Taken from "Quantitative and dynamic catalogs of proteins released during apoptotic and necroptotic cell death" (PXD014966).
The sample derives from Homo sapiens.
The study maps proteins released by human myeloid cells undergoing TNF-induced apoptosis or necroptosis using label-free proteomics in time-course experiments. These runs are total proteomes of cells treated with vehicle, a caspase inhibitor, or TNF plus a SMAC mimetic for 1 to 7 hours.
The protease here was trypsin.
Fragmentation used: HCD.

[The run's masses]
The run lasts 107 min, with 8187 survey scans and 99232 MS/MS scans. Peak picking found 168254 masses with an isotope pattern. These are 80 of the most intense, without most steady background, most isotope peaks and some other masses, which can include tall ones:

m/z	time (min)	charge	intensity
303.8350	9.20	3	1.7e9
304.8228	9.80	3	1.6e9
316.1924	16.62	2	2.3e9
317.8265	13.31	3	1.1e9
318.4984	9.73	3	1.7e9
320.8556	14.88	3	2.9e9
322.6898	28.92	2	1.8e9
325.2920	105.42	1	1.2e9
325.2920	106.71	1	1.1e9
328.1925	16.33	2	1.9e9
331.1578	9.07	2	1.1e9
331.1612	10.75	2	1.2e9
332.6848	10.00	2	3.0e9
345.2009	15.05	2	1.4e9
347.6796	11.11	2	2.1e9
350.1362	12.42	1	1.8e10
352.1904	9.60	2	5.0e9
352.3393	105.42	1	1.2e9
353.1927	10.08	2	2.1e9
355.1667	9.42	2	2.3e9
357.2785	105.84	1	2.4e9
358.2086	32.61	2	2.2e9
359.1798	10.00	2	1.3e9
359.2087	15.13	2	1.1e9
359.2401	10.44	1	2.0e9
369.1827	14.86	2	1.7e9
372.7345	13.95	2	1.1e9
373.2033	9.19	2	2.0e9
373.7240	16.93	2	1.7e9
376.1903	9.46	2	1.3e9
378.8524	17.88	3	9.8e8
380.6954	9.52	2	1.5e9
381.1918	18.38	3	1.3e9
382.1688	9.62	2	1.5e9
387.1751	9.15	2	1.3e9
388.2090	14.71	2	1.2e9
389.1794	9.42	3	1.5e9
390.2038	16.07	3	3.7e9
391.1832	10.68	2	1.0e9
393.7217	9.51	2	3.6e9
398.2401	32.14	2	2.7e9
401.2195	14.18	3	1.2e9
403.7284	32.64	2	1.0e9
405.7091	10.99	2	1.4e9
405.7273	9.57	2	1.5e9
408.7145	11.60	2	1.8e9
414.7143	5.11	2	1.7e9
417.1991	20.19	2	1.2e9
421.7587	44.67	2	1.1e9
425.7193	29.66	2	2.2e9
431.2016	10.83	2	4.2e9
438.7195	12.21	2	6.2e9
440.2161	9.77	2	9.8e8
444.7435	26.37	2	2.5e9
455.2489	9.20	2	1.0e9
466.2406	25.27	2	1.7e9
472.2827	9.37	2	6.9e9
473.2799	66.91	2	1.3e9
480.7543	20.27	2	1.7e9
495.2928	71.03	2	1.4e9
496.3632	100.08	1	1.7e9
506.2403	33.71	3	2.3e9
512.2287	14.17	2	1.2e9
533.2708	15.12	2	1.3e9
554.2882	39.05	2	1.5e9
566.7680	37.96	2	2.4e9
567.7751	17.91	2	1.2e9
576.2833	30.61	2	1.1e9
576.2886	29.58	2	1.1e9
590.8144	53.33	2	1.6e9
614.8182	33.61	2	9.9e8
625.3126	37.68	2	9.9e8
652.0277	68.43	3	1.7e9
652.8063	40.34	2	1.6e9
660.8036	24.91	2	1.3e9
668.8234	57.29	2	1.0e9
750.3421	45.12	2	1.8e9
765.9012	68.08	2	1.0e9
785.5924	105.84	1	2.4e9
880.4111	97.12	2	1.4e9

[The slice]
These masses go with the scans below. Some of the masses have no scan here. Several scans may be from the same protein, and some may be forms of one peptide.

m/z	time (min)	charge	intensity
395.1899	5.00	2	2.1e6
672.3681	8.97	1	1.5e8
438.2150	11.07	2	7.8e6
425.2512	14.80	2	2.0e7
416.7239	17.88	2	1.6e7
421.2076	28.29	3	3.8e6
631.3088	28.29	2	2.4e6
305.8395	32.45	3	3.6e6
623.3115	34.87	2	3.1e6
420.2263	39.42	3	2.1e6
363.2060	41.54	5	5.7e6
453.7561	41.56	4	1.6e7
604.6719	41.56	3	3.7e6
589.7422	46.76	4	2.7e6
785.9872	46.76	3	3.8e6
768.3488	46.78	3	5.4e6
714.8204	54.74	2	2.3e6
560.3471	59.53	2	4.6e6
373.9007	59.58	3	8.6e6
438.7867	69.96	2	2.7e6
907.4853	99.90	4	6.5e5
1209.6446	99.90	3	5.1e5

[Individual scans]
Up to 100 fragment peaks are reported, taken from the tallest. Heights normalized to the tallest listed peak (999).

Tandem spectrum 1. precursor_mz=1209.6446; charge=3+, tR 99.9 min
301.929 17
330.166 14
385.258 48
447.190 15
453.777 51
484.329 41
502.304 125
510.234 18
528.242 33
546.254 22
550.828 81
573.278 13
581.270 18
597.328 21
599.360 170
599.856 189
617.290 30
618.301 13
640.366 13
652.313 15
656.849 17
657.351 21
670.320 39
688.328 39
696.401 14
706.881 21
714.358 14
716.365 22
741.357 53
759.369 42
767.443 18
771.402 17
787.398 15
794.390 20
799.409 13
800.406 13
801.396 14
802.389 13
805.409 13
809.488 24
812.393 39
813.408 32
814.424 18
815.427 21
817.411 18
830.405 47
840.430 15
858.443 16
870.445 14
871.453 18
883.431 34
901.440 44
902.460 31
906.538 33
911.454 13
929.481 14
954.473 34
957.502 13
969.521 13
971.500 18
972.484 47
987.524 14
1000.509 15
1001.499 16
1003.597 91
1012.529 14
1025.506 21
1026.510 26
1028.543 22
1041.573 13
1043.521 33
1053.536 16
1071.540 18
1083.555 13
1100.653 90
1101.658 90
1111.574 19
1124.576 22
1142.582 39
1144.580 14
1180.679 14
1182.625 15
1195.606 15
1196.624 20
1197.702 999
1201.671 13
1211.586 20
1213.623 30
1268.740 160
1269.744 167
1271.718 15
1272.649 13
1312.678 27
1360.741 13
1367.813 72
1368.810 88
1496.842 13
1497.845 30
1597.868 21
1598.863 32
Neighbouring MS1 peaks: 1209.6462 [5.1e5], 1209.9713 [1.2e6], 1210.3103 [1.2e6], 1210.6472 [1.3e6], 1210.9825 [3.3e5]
ID: GSSGASVAAAAAAAVAVVESMVTATEVAPPPPPVEVPIR
Reliability: high
Source protein: Chromodomain-helicase-DNA-binding protein 4 (CHD4, Q14839)
Peak labels:
330.17	TEV internal
385.26	y3
447.19	b6
453.78	y8++
484.33	y4
502.30	y9++
528.24	b7-H2O
546.25	b7
550.83	y10++
599.36	y11++
599.86	y11++ isotope
617.29	b8
670.32	b9-H2O
688.33	b9
741.36	b10-H2O
759.37	b10
809.49	y7
812.39	b11-H2O
830.41	b11
883.43	b12-H2O
901.44	b12
906.54	y8
954.47	b13-H2O
972.48	b13
1003.60	y9
1025.51	b14-H2O
1026.51	b14-H2O isotope
1043.52	b14
1100.65	y10
1101.66	y10 isotope
1124.58	b15-H2O
1142.58	b15
1180.68	y11-NH3
1195.61	b16-H2O
1197.70	y11
1213.62	b16
1268.74	y12
1269.74	y12 isotope
1312.68	b17
1367.81	y13
1368.81	y13 isotope
1496.84	y14

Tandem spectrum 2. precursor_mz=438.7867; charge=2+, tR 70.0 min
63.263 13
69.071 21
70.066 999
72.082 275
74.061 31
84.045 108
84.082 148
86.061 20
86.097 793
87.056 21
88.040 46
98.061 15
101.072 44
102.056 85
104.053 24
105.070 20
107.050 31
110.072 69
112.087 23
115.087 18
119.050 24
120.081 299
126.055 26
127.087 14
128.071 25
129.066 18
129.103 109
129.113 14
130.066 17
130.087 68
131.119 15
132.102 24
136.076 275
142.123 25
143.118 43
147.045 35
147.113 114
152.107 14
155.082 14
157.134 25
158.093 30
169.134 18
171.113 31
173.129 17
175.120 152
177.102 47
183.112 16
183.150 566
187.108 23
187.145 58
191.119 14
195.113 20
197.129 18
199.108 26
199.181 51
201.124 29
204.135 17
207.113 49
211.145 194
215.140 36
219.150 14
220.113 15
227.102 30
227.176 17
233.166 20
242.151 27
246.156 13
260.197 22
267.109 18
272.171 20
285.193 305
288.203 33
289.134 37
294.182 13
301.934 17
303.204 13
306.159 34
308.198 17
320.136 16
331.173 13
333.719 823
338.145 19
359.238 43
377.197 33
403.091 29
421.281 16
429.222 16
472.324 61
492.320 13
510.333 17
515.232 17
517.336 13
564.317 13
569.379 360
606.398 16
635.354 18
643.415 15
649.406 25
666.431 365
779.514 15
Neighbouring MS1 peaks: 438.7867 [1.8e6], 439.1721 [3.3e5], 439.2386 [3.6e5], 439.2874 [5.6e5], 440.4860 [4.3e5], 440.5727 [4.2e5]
ID: PLPPLLAR
Reliability: high
Source protein: Chromodomain-helicase-DNA-binding protein 4 (CHD4, Q14839) (or a close relative)
Peak labels:
70.07	Imm-P
86.10	Imm-L/I
112.09	Imm-R-NH3
129.11	Imm-R
158.09	y1-NH3
175.12	y1
183.15	a2
195.11	PP internal
199.18	LL-CO internal
211.15	b2
227.18	LL internal
246.16	y2
285.19	y5++
308.20	b3
333.72	y6++
359.24	y3
421.28	LPPL internal
472.32	y4
492.32	PPLLA internal
569.38	y5
649.41	y6-NH3
666.43	y6
779.51	y7

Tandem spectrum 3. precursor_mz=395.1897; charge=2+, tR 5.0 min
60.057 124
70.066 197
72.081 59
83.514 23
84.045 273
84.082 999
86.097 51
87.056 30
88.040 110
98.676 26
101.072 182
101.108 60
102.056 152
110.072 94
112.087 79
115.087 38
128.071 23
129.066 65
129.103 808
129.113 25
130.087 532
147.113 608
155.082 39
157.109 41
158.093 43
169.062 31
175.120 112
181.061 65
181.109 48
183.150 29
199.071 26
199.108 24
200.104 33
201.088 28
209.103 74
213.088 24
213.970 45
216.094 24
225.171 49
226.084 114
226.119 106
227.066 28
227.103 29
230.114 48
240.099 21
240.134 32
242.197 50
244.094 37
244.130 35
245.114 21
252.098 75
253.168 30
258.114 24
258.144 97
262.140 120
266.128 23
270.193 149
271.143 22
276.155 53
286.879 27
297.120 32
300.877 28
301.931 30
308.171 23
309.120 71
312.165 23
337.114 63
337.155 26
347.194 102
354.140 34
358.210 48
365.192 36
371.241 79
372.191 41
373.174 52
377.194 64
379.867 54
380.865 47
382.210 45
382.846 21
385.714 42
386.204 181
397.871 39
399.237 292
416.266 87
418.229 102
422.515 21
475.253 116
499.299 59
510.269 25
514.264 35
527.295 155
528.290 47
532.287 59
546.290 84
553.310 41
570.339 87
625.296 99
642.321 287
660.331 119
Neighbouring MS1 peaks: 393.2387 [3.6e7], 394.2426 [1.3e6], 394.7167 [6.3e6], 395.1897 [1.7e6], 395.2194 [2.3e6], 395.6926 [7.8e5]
ID: ENAGAAEK
Reliability: high
Source protein: Insulin-like growth factor 2 mRNA-binding protein 3 (IGF2BP3, O00425) (or a close relative)
Peak labels:
84.05	Imm-E-H2O
84.08	Imm-K-NH3
87.06	Imm-N
101.11	Imm-K
102.06	a1
129.10	y1-H2O
130.09	y1-NH3
147.11	y1
200.10	AGA internal
226.08	b2-H2O
227.07	b2-NH3
244.09	b2
258.14	y2-H2O
271.14	AGAA internal
276.16	y2
297.12	b3-H2O
347.19	y3
354.14	b4-H2O
418.23	y4
475.25	y5
546.29	y6
642.32	y7-H2O
660.33	y7

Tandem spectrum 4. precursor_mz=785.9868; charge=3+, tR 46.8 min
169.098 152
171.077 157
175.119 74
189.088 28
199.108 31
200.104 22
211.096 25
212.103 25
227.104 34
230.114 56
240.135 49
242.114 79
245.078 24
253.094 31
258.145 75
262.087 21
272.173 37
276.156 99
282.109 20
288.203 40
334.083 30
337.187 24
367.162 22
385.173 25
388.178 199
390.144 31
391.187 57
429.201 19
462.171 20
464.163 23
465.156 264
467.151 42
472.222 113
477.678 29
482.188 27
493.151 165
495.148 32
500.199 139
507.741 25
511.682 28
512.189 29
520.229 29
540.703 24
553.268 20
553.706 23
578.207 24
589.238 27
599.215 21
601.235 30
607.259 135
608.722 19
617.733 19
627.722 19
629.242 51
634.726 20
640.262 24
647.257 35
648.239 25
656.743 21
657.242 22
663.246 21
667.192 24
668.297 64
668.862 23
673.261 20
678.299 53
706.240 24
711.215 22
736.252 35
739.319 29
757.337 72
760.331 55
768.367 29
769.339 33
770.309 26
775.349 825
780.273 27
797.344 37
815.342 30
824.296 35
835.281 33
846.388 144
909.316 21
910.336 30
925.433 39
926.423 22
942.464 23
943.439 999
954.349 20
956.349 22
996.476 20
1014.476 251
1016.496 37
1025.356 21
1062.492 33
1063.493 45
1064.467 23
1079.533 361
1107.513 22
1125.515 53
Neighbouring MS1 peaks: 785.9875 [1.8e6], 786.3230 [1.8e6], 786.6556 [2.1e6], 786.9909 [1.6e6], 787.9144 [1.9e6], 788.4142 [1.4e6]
ID: STAPETAIEC(cam)TQAPAPASEDEK and an iron(III) ion in place of three protons (+52.911 Da), position not fixed by the fragments
Reliability: fairly high
Source protein: Chromodomain-helicase-DNA-binding protein 4 (CHD4, Q14839)
Peak labels:
169.10	AP internal
171.08	b2-H2O
189.09	b2
200.10	QA internal
212.10	TQ-H2O internal
230.11	TQ internal
240.14	APA internal
242.11	b3-H2O
245.08	ED internal
258.15	y2-H2O
262.09	C(cam)T internal
276.16	y2
337.19	APAP internal
385.17	PASE internal
388.18	y7++
390.14	C(cam)TQ internal
391.19	y3
472.22	y9++
500.20	PASED internal
507.74	y10++
520.23	y4
607.26	y5
629.24	PASEDE internal
678.30	y6
711.22	b7
757.34	y7-H2O
775.35	y7
824.30	b8
846.39	y8
925.43	y9-H2O
926.42	y9-NH3
943.44	y9
996.48	y10-H2O
1014.48	y10
1125.52	y11-NH3

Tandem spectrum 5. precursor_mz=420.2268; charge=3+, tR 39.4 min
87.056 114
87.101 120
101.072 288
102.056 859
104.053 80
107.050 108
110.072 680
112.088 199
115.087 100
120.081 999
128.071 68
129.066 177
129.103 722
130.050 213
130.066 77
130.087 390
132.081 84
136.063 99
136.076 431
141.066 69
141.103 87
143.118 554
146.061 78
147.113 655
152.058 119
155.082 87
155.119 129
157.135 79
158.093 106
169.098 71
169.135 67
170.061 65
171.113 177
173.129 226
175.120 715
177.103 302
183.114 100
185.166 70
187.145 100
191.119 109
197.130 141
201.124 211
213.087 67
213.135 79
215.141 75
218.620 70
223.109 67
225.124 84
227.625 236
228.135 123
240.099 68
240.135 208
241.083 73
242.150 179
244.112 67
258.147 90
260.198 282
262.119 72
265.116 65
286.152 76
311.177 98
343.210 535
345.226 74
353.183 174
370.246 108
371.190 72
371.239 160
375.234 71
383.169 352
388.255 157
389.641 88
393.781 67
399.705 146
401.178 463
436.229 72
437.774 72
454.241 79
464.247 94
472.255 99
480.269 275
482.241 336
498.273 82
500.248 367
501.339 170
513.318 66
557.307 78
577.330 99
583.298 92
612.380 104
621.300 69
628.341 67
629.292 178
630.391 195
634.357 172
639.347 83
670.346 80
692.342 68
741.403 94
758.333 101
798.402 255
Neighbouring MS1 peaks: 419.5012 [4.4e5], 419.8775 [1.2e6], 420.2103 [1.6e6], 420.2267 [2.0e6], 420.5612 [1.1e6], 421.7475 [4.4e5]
ID: ERDVEELQLK
Reliability: high
Source protein: CAP-Gly domain-containing linker protein 1 (CLIP1, P30622)
Peak labels:
101.07	Imm-Q
102.06	a1
112.09	Imm-R-NH3
129.10	y1-H2O
130.09	y1-NH3
147.11	y1
260.20	y2
286.15	b2
370.25	y3-H2O
383.17	b3-H2O
388.26	y3
401.18	b3
472.26	a4
482.24	b4-H2O
500.25	b4
501.34	y4
629.29	b5
758.33	b6

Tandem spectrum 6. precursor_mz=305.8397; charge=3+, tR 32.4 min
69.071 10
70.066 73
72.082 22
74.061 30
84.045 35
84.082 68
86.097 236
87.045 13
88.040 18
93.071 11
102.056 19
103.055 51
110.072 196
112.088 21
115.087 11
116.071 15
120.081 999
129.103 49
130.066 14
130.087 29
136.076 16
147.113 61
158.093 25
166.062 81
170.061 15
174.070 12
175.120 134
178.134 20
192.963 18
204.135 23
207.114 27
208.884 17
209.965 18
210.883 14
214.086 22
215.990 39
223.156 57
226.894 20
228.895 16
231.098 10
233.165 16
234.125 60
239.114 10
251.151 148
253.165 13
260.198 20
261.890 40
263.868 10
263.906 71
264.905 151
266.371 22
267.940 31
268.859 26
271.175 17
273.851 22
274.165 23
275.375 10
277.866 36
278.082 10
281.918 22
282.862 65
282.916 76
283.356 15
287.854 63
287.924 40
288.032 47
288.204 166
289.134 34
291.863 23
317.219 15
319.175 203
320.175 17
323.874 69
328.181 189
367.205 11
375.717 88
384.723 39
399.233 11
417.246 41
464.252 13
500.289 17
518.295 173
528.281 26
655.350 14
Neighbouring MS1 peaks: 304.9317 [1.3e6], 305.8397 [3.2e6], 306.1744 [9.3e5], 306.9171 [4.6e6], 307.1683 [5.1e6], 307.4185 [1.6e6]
ID: FLHTEIR
Reliability: high
Source protein: Presequence protease, mitochondrial (PITRM1, Q5JRX3)
Peak labels:
74.06	Imm-T
84.05	Imm-E-H2O
86.10	Imm-L/I
102.06	Imm-E
110.07	Imm-H
112.09	Imm-R-NH3
120.08	Imm-F
158.09	y1-NH3
175.12	y1
223.16	LH-CO internal
231.10	TE internal
233.17	a2
239.11	HT internal
251.15	LH internal
271.18	y2-NH3
288.20	y2
319.18	y5-H2O++
328.18	y5++
375.72	y6-H2O++
384.72	y6++
399.23	y3-H2O
417.25	y3
500.29	y4-H2O
518.30	y4
655.35	y5

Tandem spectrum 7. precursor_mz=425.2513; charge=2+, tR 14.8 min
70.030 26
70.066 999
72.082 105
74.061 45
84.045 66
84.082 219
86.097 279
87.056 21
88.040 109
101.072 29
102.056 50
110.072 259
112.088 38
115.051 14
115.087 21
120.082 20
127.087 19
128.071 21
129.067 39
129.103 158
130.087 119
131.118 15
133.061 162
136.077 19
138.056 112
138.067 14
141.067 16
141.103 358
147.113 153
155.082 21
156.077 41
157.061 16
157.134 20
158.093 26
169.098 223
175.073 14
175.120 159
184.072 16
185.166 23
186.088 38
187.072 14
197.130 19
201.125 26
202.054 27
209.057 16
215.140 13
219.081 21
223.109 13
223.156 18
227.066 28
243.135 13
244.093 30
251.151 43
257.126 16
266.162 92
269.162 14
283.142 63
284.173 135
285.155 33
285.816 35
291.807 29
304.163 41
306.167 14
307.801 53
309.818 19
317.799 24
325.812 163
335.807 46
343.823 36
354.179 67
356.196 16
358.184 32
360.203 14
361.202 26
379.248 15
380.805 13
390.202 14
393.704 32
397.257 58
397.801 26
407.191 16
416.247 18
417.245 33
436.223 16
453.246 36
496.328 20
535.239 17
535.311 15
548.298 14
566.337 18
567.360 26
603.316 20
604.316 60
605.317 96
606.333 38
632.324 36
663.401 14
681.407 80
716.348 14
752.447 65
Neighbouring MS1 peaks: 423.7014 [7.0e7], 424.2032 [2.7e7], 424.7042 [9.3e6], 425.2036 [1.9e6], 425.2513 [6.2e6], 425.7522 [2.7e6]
ID: PANAVLHK
Reliability: high
Source protein: Chromodomain-helicase-DNA-binding protein 4 (CHD4, Q14839) (or a close relative)
Peak labels:
70.07	Imm-P
72.08	Imm-V
84.08	Imm-K-NH3
86.10	Imm-L/I
87.06	Imm-N
110.07	Imm-H
129.10	y1-H2O
130.09	y1-NH3
141.10	a2
147.11	y1
158.09	AN-CO internal
169.10	b2
186.09	AN internal
223.16	LH-CO internal
251.15	LH internal
257.13	ANA internal
266.16	y2-H2O
283.14	b3
284.17	y2
285.16	NAV internal
354.18	b4
356.20	ANAV internal
379.25	y3-H2O
397.26	y3
416.25	p-H2O++
436.22	b5-NH3
453.25	b5
496.33	y4
566.34	b6
567.36	y5
681.41	y6
752.45	y7

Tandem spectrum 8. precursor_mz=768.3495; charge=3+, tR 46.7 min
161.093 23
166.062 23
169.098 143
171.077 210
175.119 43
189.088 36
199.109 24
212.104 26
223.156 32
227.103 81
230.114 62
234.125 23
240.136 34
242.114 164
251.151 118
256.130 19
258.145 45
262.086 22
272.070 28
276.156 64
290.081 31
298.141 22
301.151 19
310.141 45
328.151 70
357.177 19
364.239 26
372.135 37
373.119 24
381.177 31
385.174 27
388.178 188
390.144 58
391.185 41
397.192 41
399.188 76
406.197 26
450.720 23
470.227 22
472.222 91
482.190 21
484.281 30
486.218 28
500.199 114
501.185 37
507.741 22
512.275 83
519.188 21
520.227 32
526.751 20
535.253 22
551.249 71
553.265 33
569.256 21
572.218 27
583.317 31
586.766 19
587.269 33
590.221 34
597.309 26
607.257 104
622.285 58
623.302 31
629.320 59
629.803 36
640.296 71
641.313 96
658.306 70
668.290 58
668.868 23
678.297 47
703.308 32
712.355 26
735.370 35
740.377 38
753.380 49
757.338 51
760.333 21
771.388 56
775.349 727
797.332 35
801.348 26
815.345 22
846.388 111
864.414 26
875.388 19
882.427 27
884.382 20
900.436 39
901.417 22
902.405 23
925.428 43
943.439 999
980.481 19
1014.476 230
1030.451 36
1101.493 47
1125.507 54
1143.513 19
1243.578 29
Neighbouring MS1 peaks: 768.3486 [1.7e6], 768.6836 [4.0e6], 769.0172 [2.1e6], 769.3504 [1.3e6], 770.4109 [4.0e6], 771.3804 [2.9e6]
Relative to scan 4, the neutral mass is about 52.91 Da lighter. Recurring here: that scan's y6, y7, y7++, y8, y9, y9++, y10 and y10++. Moved by the same mass: that scan's b7 to 658.31, b8 to 771.39.
ID: STAPETAIEC(cam)TQAPAPASEDEK
Reliability: high
Source protein: Chromodomain-helicase-DNA-binding protein 4 (CHD4, Q14839)
Peak labels:
161.09	a2
169.10	AP internal
171.08	b2-H2O
189.09	b2
199.11	PE-CO internal
212.10	TQ-H2O internal
227.10	PE internal
230.11	TQ internal
240.14	APA internal
242.11	b3-H2O
256.13	PAS internal
258.15	y2-H2O
262.09	C(cam)T internal
272.07	EC(cam)-H2O internal
276.16	y2
290.08	EC(cam) internal
298.14	APE internal
301.15	TQA internal
310.14	PET-H2O internal
328.15	PET internal
357.18	b4
372.14	C(cam)TQ-H2O internal
385.17	PASE internal
388.18	y7++
390.14	C(cam)TQ internal
391.19	y3
399.19	TAPE internal
472.22	y9++
486.22	b5
500.20	PASED internal
507.74	y10++
512.28	PETAI internal
519.19	EC(cam)TQ internal
520.23	y4
553.27	PAPASE internal
569.26	b6-H2O
587.27	b6
607.26	y5
640.30	b7-H2O
641.31	PETAIE internal
658.31	b7
678.30	y6
753.38	b8-H2O
757.34	y7-H2O
771.39	b8
775.35	y7
846.39	y8
882.43	b9-H2O
900.44	b9
925.43	y9-H2O
943.44	y9
1014.48	y10
1125.51	y11-NH3
1243.58	y12

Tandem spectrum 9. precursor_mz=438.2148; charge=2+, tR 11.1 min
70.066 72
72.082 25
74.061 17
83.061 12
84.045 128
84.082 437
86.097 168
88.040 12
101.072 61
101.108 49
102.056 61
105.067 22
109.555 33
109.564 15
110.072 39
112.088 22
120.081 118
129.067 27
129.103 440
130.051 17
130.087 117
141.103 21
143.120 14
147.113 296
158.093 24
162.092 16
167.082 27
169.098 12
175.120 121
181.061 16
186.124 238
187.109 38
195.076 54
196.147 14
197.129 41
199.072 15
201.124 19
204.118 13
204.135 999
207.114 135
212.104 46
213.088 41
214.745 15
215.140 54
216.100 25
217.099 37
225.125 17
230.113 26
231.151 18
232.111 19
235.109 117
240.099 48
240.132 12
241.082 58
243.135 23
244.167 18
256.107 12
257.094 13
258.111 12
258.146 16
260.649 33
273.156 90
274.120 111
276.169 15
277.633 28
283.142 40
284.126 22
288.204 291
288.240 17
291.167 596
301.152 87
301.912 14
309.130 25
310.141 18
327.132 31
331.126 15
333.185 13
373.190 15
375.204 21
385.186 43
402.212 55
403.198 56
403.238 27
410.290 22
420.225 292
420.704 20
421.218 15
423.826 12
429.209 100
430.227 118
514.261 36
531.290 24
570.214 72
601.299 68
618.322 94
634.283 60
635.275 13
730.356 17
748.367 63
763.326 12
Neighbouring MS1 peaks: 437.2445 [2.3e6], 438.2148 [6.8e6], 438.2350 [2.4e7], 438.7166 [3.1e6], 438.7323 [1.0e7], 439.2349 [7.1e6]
ID: QESQDLR
Reliability: high
Source protein: Nucleolar and spindle-associated protein 1 (NUSAP1, Q9BXS6)
Peak labels:
84.05	Imm-E-H2O
86.10	Imm-L/I
88.04	Imm-D
101.07	a1
102.06	Imm-E
112.09	Imm-R-NH3
158.09	y1-NH3
175.12	y1
230.11	a2
240.10	b2-H2O
241.08	b2-NH3
258.11	b2
288.20	y2
301.15	y5-NH3++
327.13	b3-H2O
429.21	p-H2O++
514.26	y4-NH3
531.29	y4
570.21	b5-H2O
601.30	y5-NH3
618.32	y5

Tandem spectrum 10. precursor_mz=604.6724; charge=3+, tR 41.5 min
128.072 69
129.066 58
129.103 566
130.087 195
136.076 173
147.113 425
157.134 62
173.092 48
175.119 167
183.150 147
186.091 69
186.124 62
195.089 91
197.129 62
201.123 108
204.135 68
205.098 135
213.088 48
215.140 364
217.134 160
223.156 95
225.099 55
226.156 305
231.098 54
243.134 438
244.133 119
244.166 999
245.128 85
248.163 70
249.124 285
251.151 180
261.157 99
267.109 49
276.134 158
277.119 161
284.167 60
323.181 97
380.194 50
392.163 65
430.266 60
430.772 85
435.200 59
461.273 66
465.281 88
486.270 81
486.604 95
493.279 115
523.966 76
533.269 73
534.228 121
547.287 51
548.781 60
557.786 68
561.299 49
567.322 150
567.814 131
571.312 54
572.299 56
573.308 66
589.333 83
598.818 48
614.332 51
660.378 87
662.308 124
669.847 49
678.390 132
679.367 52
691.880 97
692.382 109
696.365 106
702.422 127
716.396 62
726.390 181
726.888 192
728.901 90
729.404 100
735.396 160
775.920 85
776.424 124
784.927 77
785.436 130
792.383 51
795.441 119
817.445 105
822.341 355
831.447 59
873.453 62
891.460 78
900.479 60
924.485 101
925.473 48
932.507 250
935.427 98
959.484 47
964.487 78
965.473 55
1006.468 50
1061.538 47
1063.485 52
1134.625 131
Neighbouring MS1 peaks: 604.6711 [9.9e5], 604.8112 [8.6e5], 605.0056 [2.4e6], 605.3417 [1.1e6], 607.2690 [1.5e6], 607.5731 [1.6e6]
ID: IELHGKPIEVEHSVPK
Reliability: high
Source protein: Insulin-like growth factor 2 mRNA-binding protein 3 (IGF2BP3, O00425)
Peak labels:
129.10	y1-H2O
130.09	y1-NH3
147.11	y1
215.14	a2
226.16	y2-H2O
243.13	b2
244.17	y2
284.17	y5++
323.18	HGK internal
380.19	ELH internal
430.27	y4
465.28	a4
486.27	y13+++
486.60	y13+++ isotope
493.28	b4
523.97	y14+++
567.32	y5
567.81	y10++
614.33	b11-H2O++
660.38	y12++
678.39	b6
691.88	b12++
692.38	b12++ isotope
696.37	y6
726.39	b13-H2O++
726.89	b13-NH3++
728.90	y13++
729.40	y13++ isotope
735.40	b13++
775.92	b14-H2O++
776.42	b14-NH3++
784.93	b14++
785.44	y14++
795.44	y7
924.49	y8
1134.63	y10

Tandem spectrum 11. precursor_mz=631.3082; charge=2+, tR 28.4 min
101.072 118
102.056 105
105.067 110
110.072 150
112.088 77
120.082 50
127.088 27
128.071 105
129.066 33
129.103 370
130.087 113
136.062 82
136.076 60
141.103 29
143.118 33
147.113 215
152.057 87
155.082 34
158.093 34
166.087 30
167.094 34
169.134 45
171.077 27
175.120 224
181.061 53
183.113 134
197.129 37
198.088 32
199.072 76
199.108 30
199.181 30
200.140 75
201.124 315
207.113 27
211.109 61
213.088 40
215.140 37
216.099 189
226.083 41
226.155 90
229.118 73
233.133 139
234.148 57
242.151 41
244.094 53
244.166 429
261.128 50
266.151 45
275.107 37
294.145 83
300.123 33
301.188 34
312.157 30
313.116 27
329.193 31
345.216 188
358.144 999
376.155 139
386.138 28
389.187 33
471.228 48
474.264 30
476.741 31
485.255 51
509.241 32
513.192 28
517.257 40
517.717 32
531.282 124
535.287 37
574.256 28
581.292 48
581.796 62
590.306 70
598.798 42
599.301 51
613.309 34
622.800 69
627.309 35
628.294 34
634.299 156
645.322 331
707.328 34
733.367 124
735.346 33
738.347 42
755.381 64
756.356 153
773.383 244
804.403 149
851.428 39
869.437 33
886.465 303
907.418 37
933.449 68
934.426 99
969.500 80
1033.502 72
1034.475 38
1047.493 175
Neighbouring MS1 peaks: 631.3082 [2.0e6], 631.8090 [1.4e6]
ID: EVM(ox)LQNGETPK
Reliability: high
Source protein: Chromodomain-helicase-DNA-binding protein 4 (CHD4, Q14839)
Peak labels:
101.07	Imm-Q
102.06	a1
129.10	y1-H2O
130.09	y1-NH3
147.11	y1
199.11	TP internal
201.12	a2
211.11	b2-H2O
226.16	y2-H2O
229.12	b2
233.13	M(ox)L-CO internal
242.15	LQ internal
244.17	y2
261.13	M(ox)L internal
312.16	b3-CH4SO
345.22	y3
358.14	b3-H2O
376.16	b3
389.19	M(ox)LQ internal
471.23	b4-H2O
485.26	y9-CH4SO++
517.26	y9++
531.28	y5
622.80	p-NH3++
627.31	y6-H2O
628.29	y6-NH3
645.32	y6
756.36	y7-NH3
773.38	y7
869.44	y8-NH3
886.47	y8
969.50	y9-CH4SO
1033.50	y9
Likely interfering peptide: SQNEAVC(cam)EGLR (2+, m/z 631.79): y1 175.12, b2 216.10, y5 634.30, y6 733.37, y7 804.40, y8 933.45, y9 1047.49

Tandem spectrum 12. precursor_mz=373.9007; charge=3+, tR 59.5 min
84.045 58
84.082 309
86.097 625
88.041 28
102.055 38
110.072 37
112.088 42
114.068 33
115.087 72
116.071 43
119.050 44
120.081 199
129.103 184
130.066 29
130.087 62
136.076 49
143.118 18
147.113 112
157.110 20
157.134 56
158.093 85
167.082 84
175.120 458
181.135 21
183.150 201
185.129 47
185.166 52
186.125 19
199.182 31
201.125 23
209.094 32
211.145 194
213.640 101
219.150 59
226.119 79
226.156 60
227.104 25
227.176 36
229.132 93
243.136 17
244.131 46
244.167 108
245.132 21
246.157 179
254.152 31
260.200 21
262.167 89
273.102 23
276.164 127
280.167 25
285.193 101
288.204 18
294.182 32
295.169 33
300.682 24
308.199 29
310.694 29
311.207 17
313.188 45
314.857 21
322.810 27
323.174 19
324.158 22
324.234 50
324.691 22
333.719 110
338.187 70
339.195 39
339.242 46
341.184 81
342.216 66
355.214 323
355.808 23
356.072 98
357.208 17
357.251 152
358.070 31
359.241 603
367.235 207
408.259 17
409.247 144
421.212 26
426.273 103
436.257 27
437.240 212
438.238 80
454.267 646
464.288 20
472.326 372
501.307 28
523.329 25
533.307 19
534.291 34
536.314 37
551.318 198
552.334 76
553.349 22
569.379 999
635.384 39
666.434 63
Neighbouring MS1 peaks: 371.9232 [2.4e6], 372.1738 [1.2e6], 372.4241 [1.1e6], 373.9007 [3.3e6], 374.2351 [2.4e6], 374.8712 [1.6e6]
Relative to scan 2, this peptide measures about 243.12 Da heavier. Recurring here: scan 2's y1, y2, y3, y4, y5, y5++, y6 and y6++. Moved by the same mass: scan 2's b2 to 454.27 (b4 here), b3 to 551.32 (b5 here).
ID: DKPLPPLLAR
Reliability: high
Source protein: Chromodomain-helicase-DNA-binding protein 4 (CHD4, Q14839) (or a close relative)
Peak labels:
84.08	Imm-K-NH3
86.10	Imm-L/I
88.04	a1
112.09	Imm-R-NH3
157.11	y1-H2O
157.13	LA-CO internal
158.09	y1-NH3
175.12	y1
183.15	PL-CO internal
185.13	LA internal
199.18	LL-CO internal
211.15	PL internal
226.12	b2-H2O
226.16	KP internal
227.10	b2-NH3
227.18	LL internal
229.13	y2-NH3
244.13	b2
246.16	y2
276.16	b5++
285.19	y5++
308.20	PLP internal
313.19	a3
323.17	b3-H2O
324.16	b3-NH3
324.69	b6++
333.72	y6++
339.24	KPL internal
341.18	b3
342.22	y3-NH3
359.24	y3
426.27	a4
436.26	b4-H2O
437.24	b4-NH3
454.27	b4
464.29	b9-H2O++
472.33	y4
523.33	a5
533.31	b5-H2O
534.29	b5-NH3
551.32	b5
569.38	y5
666.43	y6

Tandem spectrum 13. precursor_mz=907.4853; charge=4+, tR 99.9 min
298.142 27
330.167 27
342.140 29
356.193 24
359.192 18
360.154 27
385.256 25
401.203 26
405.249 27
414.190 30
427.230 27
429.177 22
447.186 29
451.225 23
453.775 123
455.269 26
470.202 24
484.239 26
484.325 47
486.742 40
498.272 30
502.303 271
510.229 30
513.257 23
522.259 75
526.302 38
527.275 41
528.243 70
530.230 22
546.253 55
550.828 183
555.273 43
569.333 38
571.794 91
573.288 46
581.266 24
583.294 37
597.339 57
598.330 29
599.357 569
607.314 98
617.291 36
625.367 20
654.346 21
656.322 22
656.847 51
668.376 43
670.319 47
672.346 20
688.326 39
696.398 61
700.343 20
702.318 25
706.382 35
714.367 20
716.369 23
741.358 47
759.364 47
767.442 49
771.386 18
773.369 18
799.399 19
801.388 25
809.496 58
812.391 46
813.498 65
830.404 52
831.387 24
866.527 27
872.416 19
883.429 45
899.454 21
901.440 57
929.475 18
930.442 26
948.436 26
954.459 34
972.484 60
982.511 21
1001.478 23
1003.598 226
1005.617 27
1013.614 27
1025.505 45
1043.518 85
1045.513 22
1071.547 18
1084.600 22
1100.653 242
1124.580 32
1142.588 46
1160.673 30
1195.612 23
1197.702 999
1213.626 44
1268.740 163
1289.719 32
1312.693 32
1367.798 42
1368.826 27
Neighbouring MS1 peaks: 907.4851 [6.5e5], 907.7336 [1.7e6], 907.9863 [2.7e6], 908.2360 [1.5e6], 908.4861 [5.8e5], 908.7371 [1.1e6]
The same neutral mass as scan 1, at another charge and at about the same time. Shared peaks include that scan's y9, y9++, y10, y10++, y11, y11++, y12 and y13.
ID: GSSGASVAAAAAAAVAVVESMVTATEVAPPPPPVEVPIR
Reliability: high
Source protein: Chromodomain-helicase-DNA-binding protein 4 (CHD4, Q14839)
Peak labels:
330.17	TEV internal
342.14	b5-H2O
360.15	b5
385.26	y3
401.20	ATEV internal
405.25	y7++
429.18	b6-H2O
447.19	b6
453.78	y8++
484.33	y4
502.30	y9++
528.24	b7-H2O
546.25	b7
550.83	y10++
599.36	y11++
617.29	b8
670.32	b9-H2O
688.33	b9
741.36	b10-H2O
759.36	b10
809.50	y7
812.39	b11-H2O
830.40	b11
883.43	b12-H2O
901.44	b12
954.46	b13-H2O
972.48	b13
1003.60	y9
1025.51	b14-H2O
1043.52	b14
1100.65	y10
1124.58	b15-H2O
1142.59	b15
1195.61	b16-H2O
1197.70	y11
1213.63	b16
1268.74	y12
1312.69	b17
1367.80	y13

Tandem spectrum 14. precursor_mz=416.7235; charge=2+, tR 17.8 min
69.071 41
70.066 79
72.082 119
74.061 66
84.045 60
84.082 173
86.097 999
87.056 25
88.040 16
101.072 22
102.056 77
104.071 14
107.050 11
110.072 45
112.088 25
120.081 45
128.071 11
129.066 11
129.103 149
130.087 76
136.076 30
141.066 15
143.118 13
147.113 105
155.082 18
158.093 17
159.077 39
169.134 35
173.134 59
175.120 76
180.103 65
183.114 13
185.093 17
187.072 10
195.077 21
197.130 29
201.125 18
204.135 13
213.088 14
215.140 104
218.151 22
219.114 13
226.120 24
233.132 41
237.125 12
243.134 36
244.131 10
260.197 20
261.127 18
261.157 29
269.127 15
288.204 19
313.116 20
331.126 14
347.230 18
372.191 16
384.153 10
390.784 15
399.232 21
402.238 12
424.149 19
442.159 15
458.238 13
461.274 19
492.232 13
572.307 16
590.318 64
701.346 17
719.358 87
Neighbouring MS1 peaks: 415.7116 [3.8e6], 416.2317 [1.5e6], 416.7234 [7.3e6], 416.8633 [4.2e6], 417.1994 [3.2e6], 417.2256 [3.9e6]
ID: IEENSLK
Reliability: high
Source protein: Chromodomain-helicase-DNA-binding protein 4 (CHD4, Q14839) (or a close relative)
Peak labels:
84.05	Imm-E-H2O
84.08	Imm-K-NH3
86.10	Imm-L/I
87.06	Imm-N
102.06	Imm-E
129.10	y1-H2O
130.09	y1-NH3
147.11	y1
183.11	SL-H2O internal
201.13	SL internal
215.14	a2
243.13	b2
260.20	y2
313.12	ENS-H2O internal
331.13	ENS internal
347.23	y3
461.27	y4
572.31	y5-H2O
590.32	y5
701.35	y6-H2O
719.36	y6

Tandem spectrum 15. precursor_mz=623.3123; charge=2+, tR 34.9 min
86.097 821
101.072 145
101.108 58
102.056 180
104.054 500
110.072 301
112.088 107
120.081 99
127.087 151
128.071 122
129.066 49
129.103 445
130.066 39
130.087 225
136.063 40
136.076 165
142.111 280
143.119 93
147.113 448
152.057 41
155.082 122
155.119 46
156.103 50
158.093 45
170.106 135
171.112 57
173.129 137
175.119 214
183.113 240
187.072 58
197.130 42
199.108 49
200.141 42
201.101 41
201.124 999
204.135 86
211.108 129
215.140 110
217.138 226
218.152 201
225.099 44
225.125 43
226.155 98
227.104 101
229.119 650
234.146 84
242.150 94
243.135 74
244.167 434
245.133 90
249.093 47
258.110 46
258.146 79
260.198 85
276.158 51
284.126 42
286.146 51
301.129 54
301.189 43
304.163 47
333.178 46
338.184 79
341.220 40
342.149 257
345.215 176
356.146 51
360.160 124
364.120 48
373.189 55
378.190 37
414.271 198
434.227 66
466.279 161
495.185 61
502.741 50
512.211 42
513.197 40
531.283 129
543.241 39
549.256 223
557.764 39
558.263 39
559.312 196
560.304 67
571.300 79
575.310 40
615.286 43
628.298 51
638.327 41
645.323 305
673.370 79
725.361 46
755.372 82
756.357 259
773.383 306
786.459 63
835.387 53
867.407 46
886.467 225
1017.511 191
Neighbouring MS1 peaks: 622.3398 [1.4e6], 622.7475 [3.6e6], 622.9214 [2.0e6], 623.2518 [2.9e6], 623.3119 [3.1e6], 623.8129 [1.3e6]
Relative to scan 11, the neutral mass is about 15.99 Da lighter. The peaks in common include that scan's b2, y1, y2, y3, y5, y6, y7 and y8. Shifted by that mass: that scan's b3 to 360.16, y9 to 1017.51.
ID: EVMLQNGETPK
Reliability: high
Source protein: Chromodomain-helicase-DNA-binding protein 4 (CHD4, Q14839)
Peak labels:
86.10	Imm-L/I
101.07	Imm-Q
101.11	Imm-K
102.06	a1
104.05	Imm-M
129.10	y1-H2O
130.09	y1-NH3
147.11	y1
171.11	TP-CO internal
187.07	GE internal
199.11	TP internal
201.12	a2
211.11	b2-H2O
217.14	ML-CO internal
226.16	y2-H2O
229.12	b2
242.15	LQ internal
244.17	y2
245.13	ML internal
342.15	b3-H2O
345.22	y3
360.16	b3
378.19	y7-H2O++
531.28	y5
628.30	y6-NH3
645.32	y6
755.37	y7-H2O
756.36	y7-NH3
773.38	y7
886.47	y8
1017.51	y9

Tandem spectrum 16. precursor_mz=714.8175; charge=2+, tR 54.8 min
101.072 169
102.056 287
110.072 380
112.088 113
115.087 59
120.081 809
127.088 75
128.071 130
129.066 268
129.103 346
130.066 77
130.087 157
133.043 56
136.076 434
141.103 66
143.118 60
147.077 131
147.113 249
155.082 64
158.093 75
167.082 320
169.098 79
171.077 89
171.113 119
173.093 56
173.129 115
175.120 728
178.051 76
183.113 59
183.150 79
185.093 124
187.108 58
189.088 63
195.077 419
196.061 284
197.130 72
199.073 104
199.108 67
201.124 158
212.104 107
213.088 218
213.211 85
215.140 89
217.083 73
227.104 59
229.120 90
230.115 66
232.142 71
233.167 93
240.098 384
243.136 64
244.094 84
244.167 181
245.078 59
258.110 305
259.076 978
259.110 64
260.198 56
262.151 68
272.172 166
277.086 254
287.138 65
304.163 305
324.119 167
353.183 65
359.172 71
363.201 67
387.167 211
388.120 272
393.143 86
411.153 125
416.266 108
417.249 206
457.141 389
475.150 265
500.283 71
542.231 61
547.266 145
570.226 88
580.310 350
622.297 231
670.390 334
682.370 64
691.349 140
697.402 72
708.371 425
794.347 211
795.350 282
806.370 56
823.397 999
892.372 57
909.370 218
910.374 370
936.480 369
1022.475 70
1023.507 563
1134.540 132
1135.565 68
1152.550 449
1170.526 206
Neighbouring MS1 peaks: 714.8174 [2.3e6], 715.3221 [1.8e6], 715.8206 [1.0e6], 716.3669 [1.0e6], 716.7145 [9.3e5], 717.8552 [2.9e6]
ID: EM(ox)ESIDQYIER
Reliability: high
Source protein: Nucleolar and spindle-associated protein 1 (NUSAP1, Q9BXS6)
Peak labels:
101.07	Imm-Q
102.06	a1
112.09	Imm-R-NH3
136.08	Imm-Y
158.09	y1-NH3
175.12	y1
213.09	b2-CH4SO
259.08	b2-H2O
277.09	b2
287.14	y2-NH3
304.16	y2
388.12	b3-H2O
417.25	y3
475.15	b4-H2O
580.31	y4
691.35	y5-NH3
708.37	y5
806.37	y6-NH3
823.40	y6
936.48	y7
1023.51	y8
1134.54	y9-H2O
1152.55	y9

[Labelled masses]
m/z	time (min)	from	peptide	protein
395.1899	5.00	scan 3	ENAGAAEK	IGF2BP3 (or a close relative)
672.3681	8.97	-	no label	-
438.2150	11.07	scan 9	QESQDLR	NUSAP1
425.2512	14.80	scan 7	PANAVLHK	CHD4 (or a close relative)
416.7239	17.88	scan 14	IEENSLK	CHD4 (or a close relative)
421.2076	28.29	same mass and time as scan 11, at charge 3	EVM(ox)LQNGETPK	CHD4
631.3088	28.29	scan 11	EVM(ox)LQNGETPK	CHD4
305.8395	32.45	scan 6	FLHTEIR	PITRM1
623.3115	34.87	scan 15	EVMLQNGETPK	CHD4
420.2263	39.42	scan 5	ERDVEELQLK	CLIP1
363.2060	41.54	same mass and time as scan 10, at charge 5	IELHGKPIEVEHSVPK	IGF2BP3
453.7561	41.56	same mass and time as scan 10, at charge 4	IELHGKPIEVEHSVPK	IGF2BP3
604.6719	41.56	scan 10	IELHGKPIEVEHSVPK	IGF2BP3
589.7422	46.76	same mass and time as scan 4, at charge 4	STAPETAIEC(cam)TQAPAPASEDEK with an iron(III) ion in place of three protons (+52.911 Da) (unlocalised)	CHD4
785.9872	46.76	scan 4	STAPETAIEC(cam)TQAPAPASEDEK with an iron(III) ion in place of three protons (+52.911 Da); the site is not settled	CHD4
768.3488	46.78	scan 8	STAPETAIEC(cam)TQAPAPASEDEK	CHD4
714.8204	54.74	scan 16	EM(ox)ESIDQYIER	NUSAP1
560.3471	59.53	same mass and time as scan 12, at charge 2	DKPLPPLLAR	CHD4 (or a close relative)
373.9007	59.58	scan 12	DKPLPPLLAR	CHD4 (or a close relative)
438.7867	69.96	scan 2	PLPPLLAR	CHD4 (or a close relative)
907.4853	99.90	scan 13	GSSGASVAAAAAAAVAVVESMVTATEVAPPPPPVEVPIR	CHD4
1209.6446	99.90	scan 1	GSSGASVAAAAAAAVAVVESMVTATEVAPPPPPVEVPIR	CHD4

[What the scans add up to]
- Scans 1, 2, 4, 7, 8, 11, 12, 13, 14 and 15: 7 peptides of Chromodomain-helicase-DNA-binding protein 4 (CHD4, Q14839). These scans cover residues 220-258, 1397-1406, 1566-1572, 1585-1606, 1671-1681 and 1845-1852 of its 1912 residues. 4 of the peptides could also come from a close relative.
- Scans 3 and 10: 2 peptides of Insulin-like growth factor 2 mRNA-binding protein 3 (IGF2BP3, O00425). These scans cover residues 61-76 and 235-242 of its 579 residues. 1 of the peptides could also come from a close relative.
- Scans 9 and 16: 2 peptides of Nucleolar and spindle-associated protein 1 (NUSAP1, Q9BXS6). These scans cover residues 122-128 and 195-205 of its 441 residues.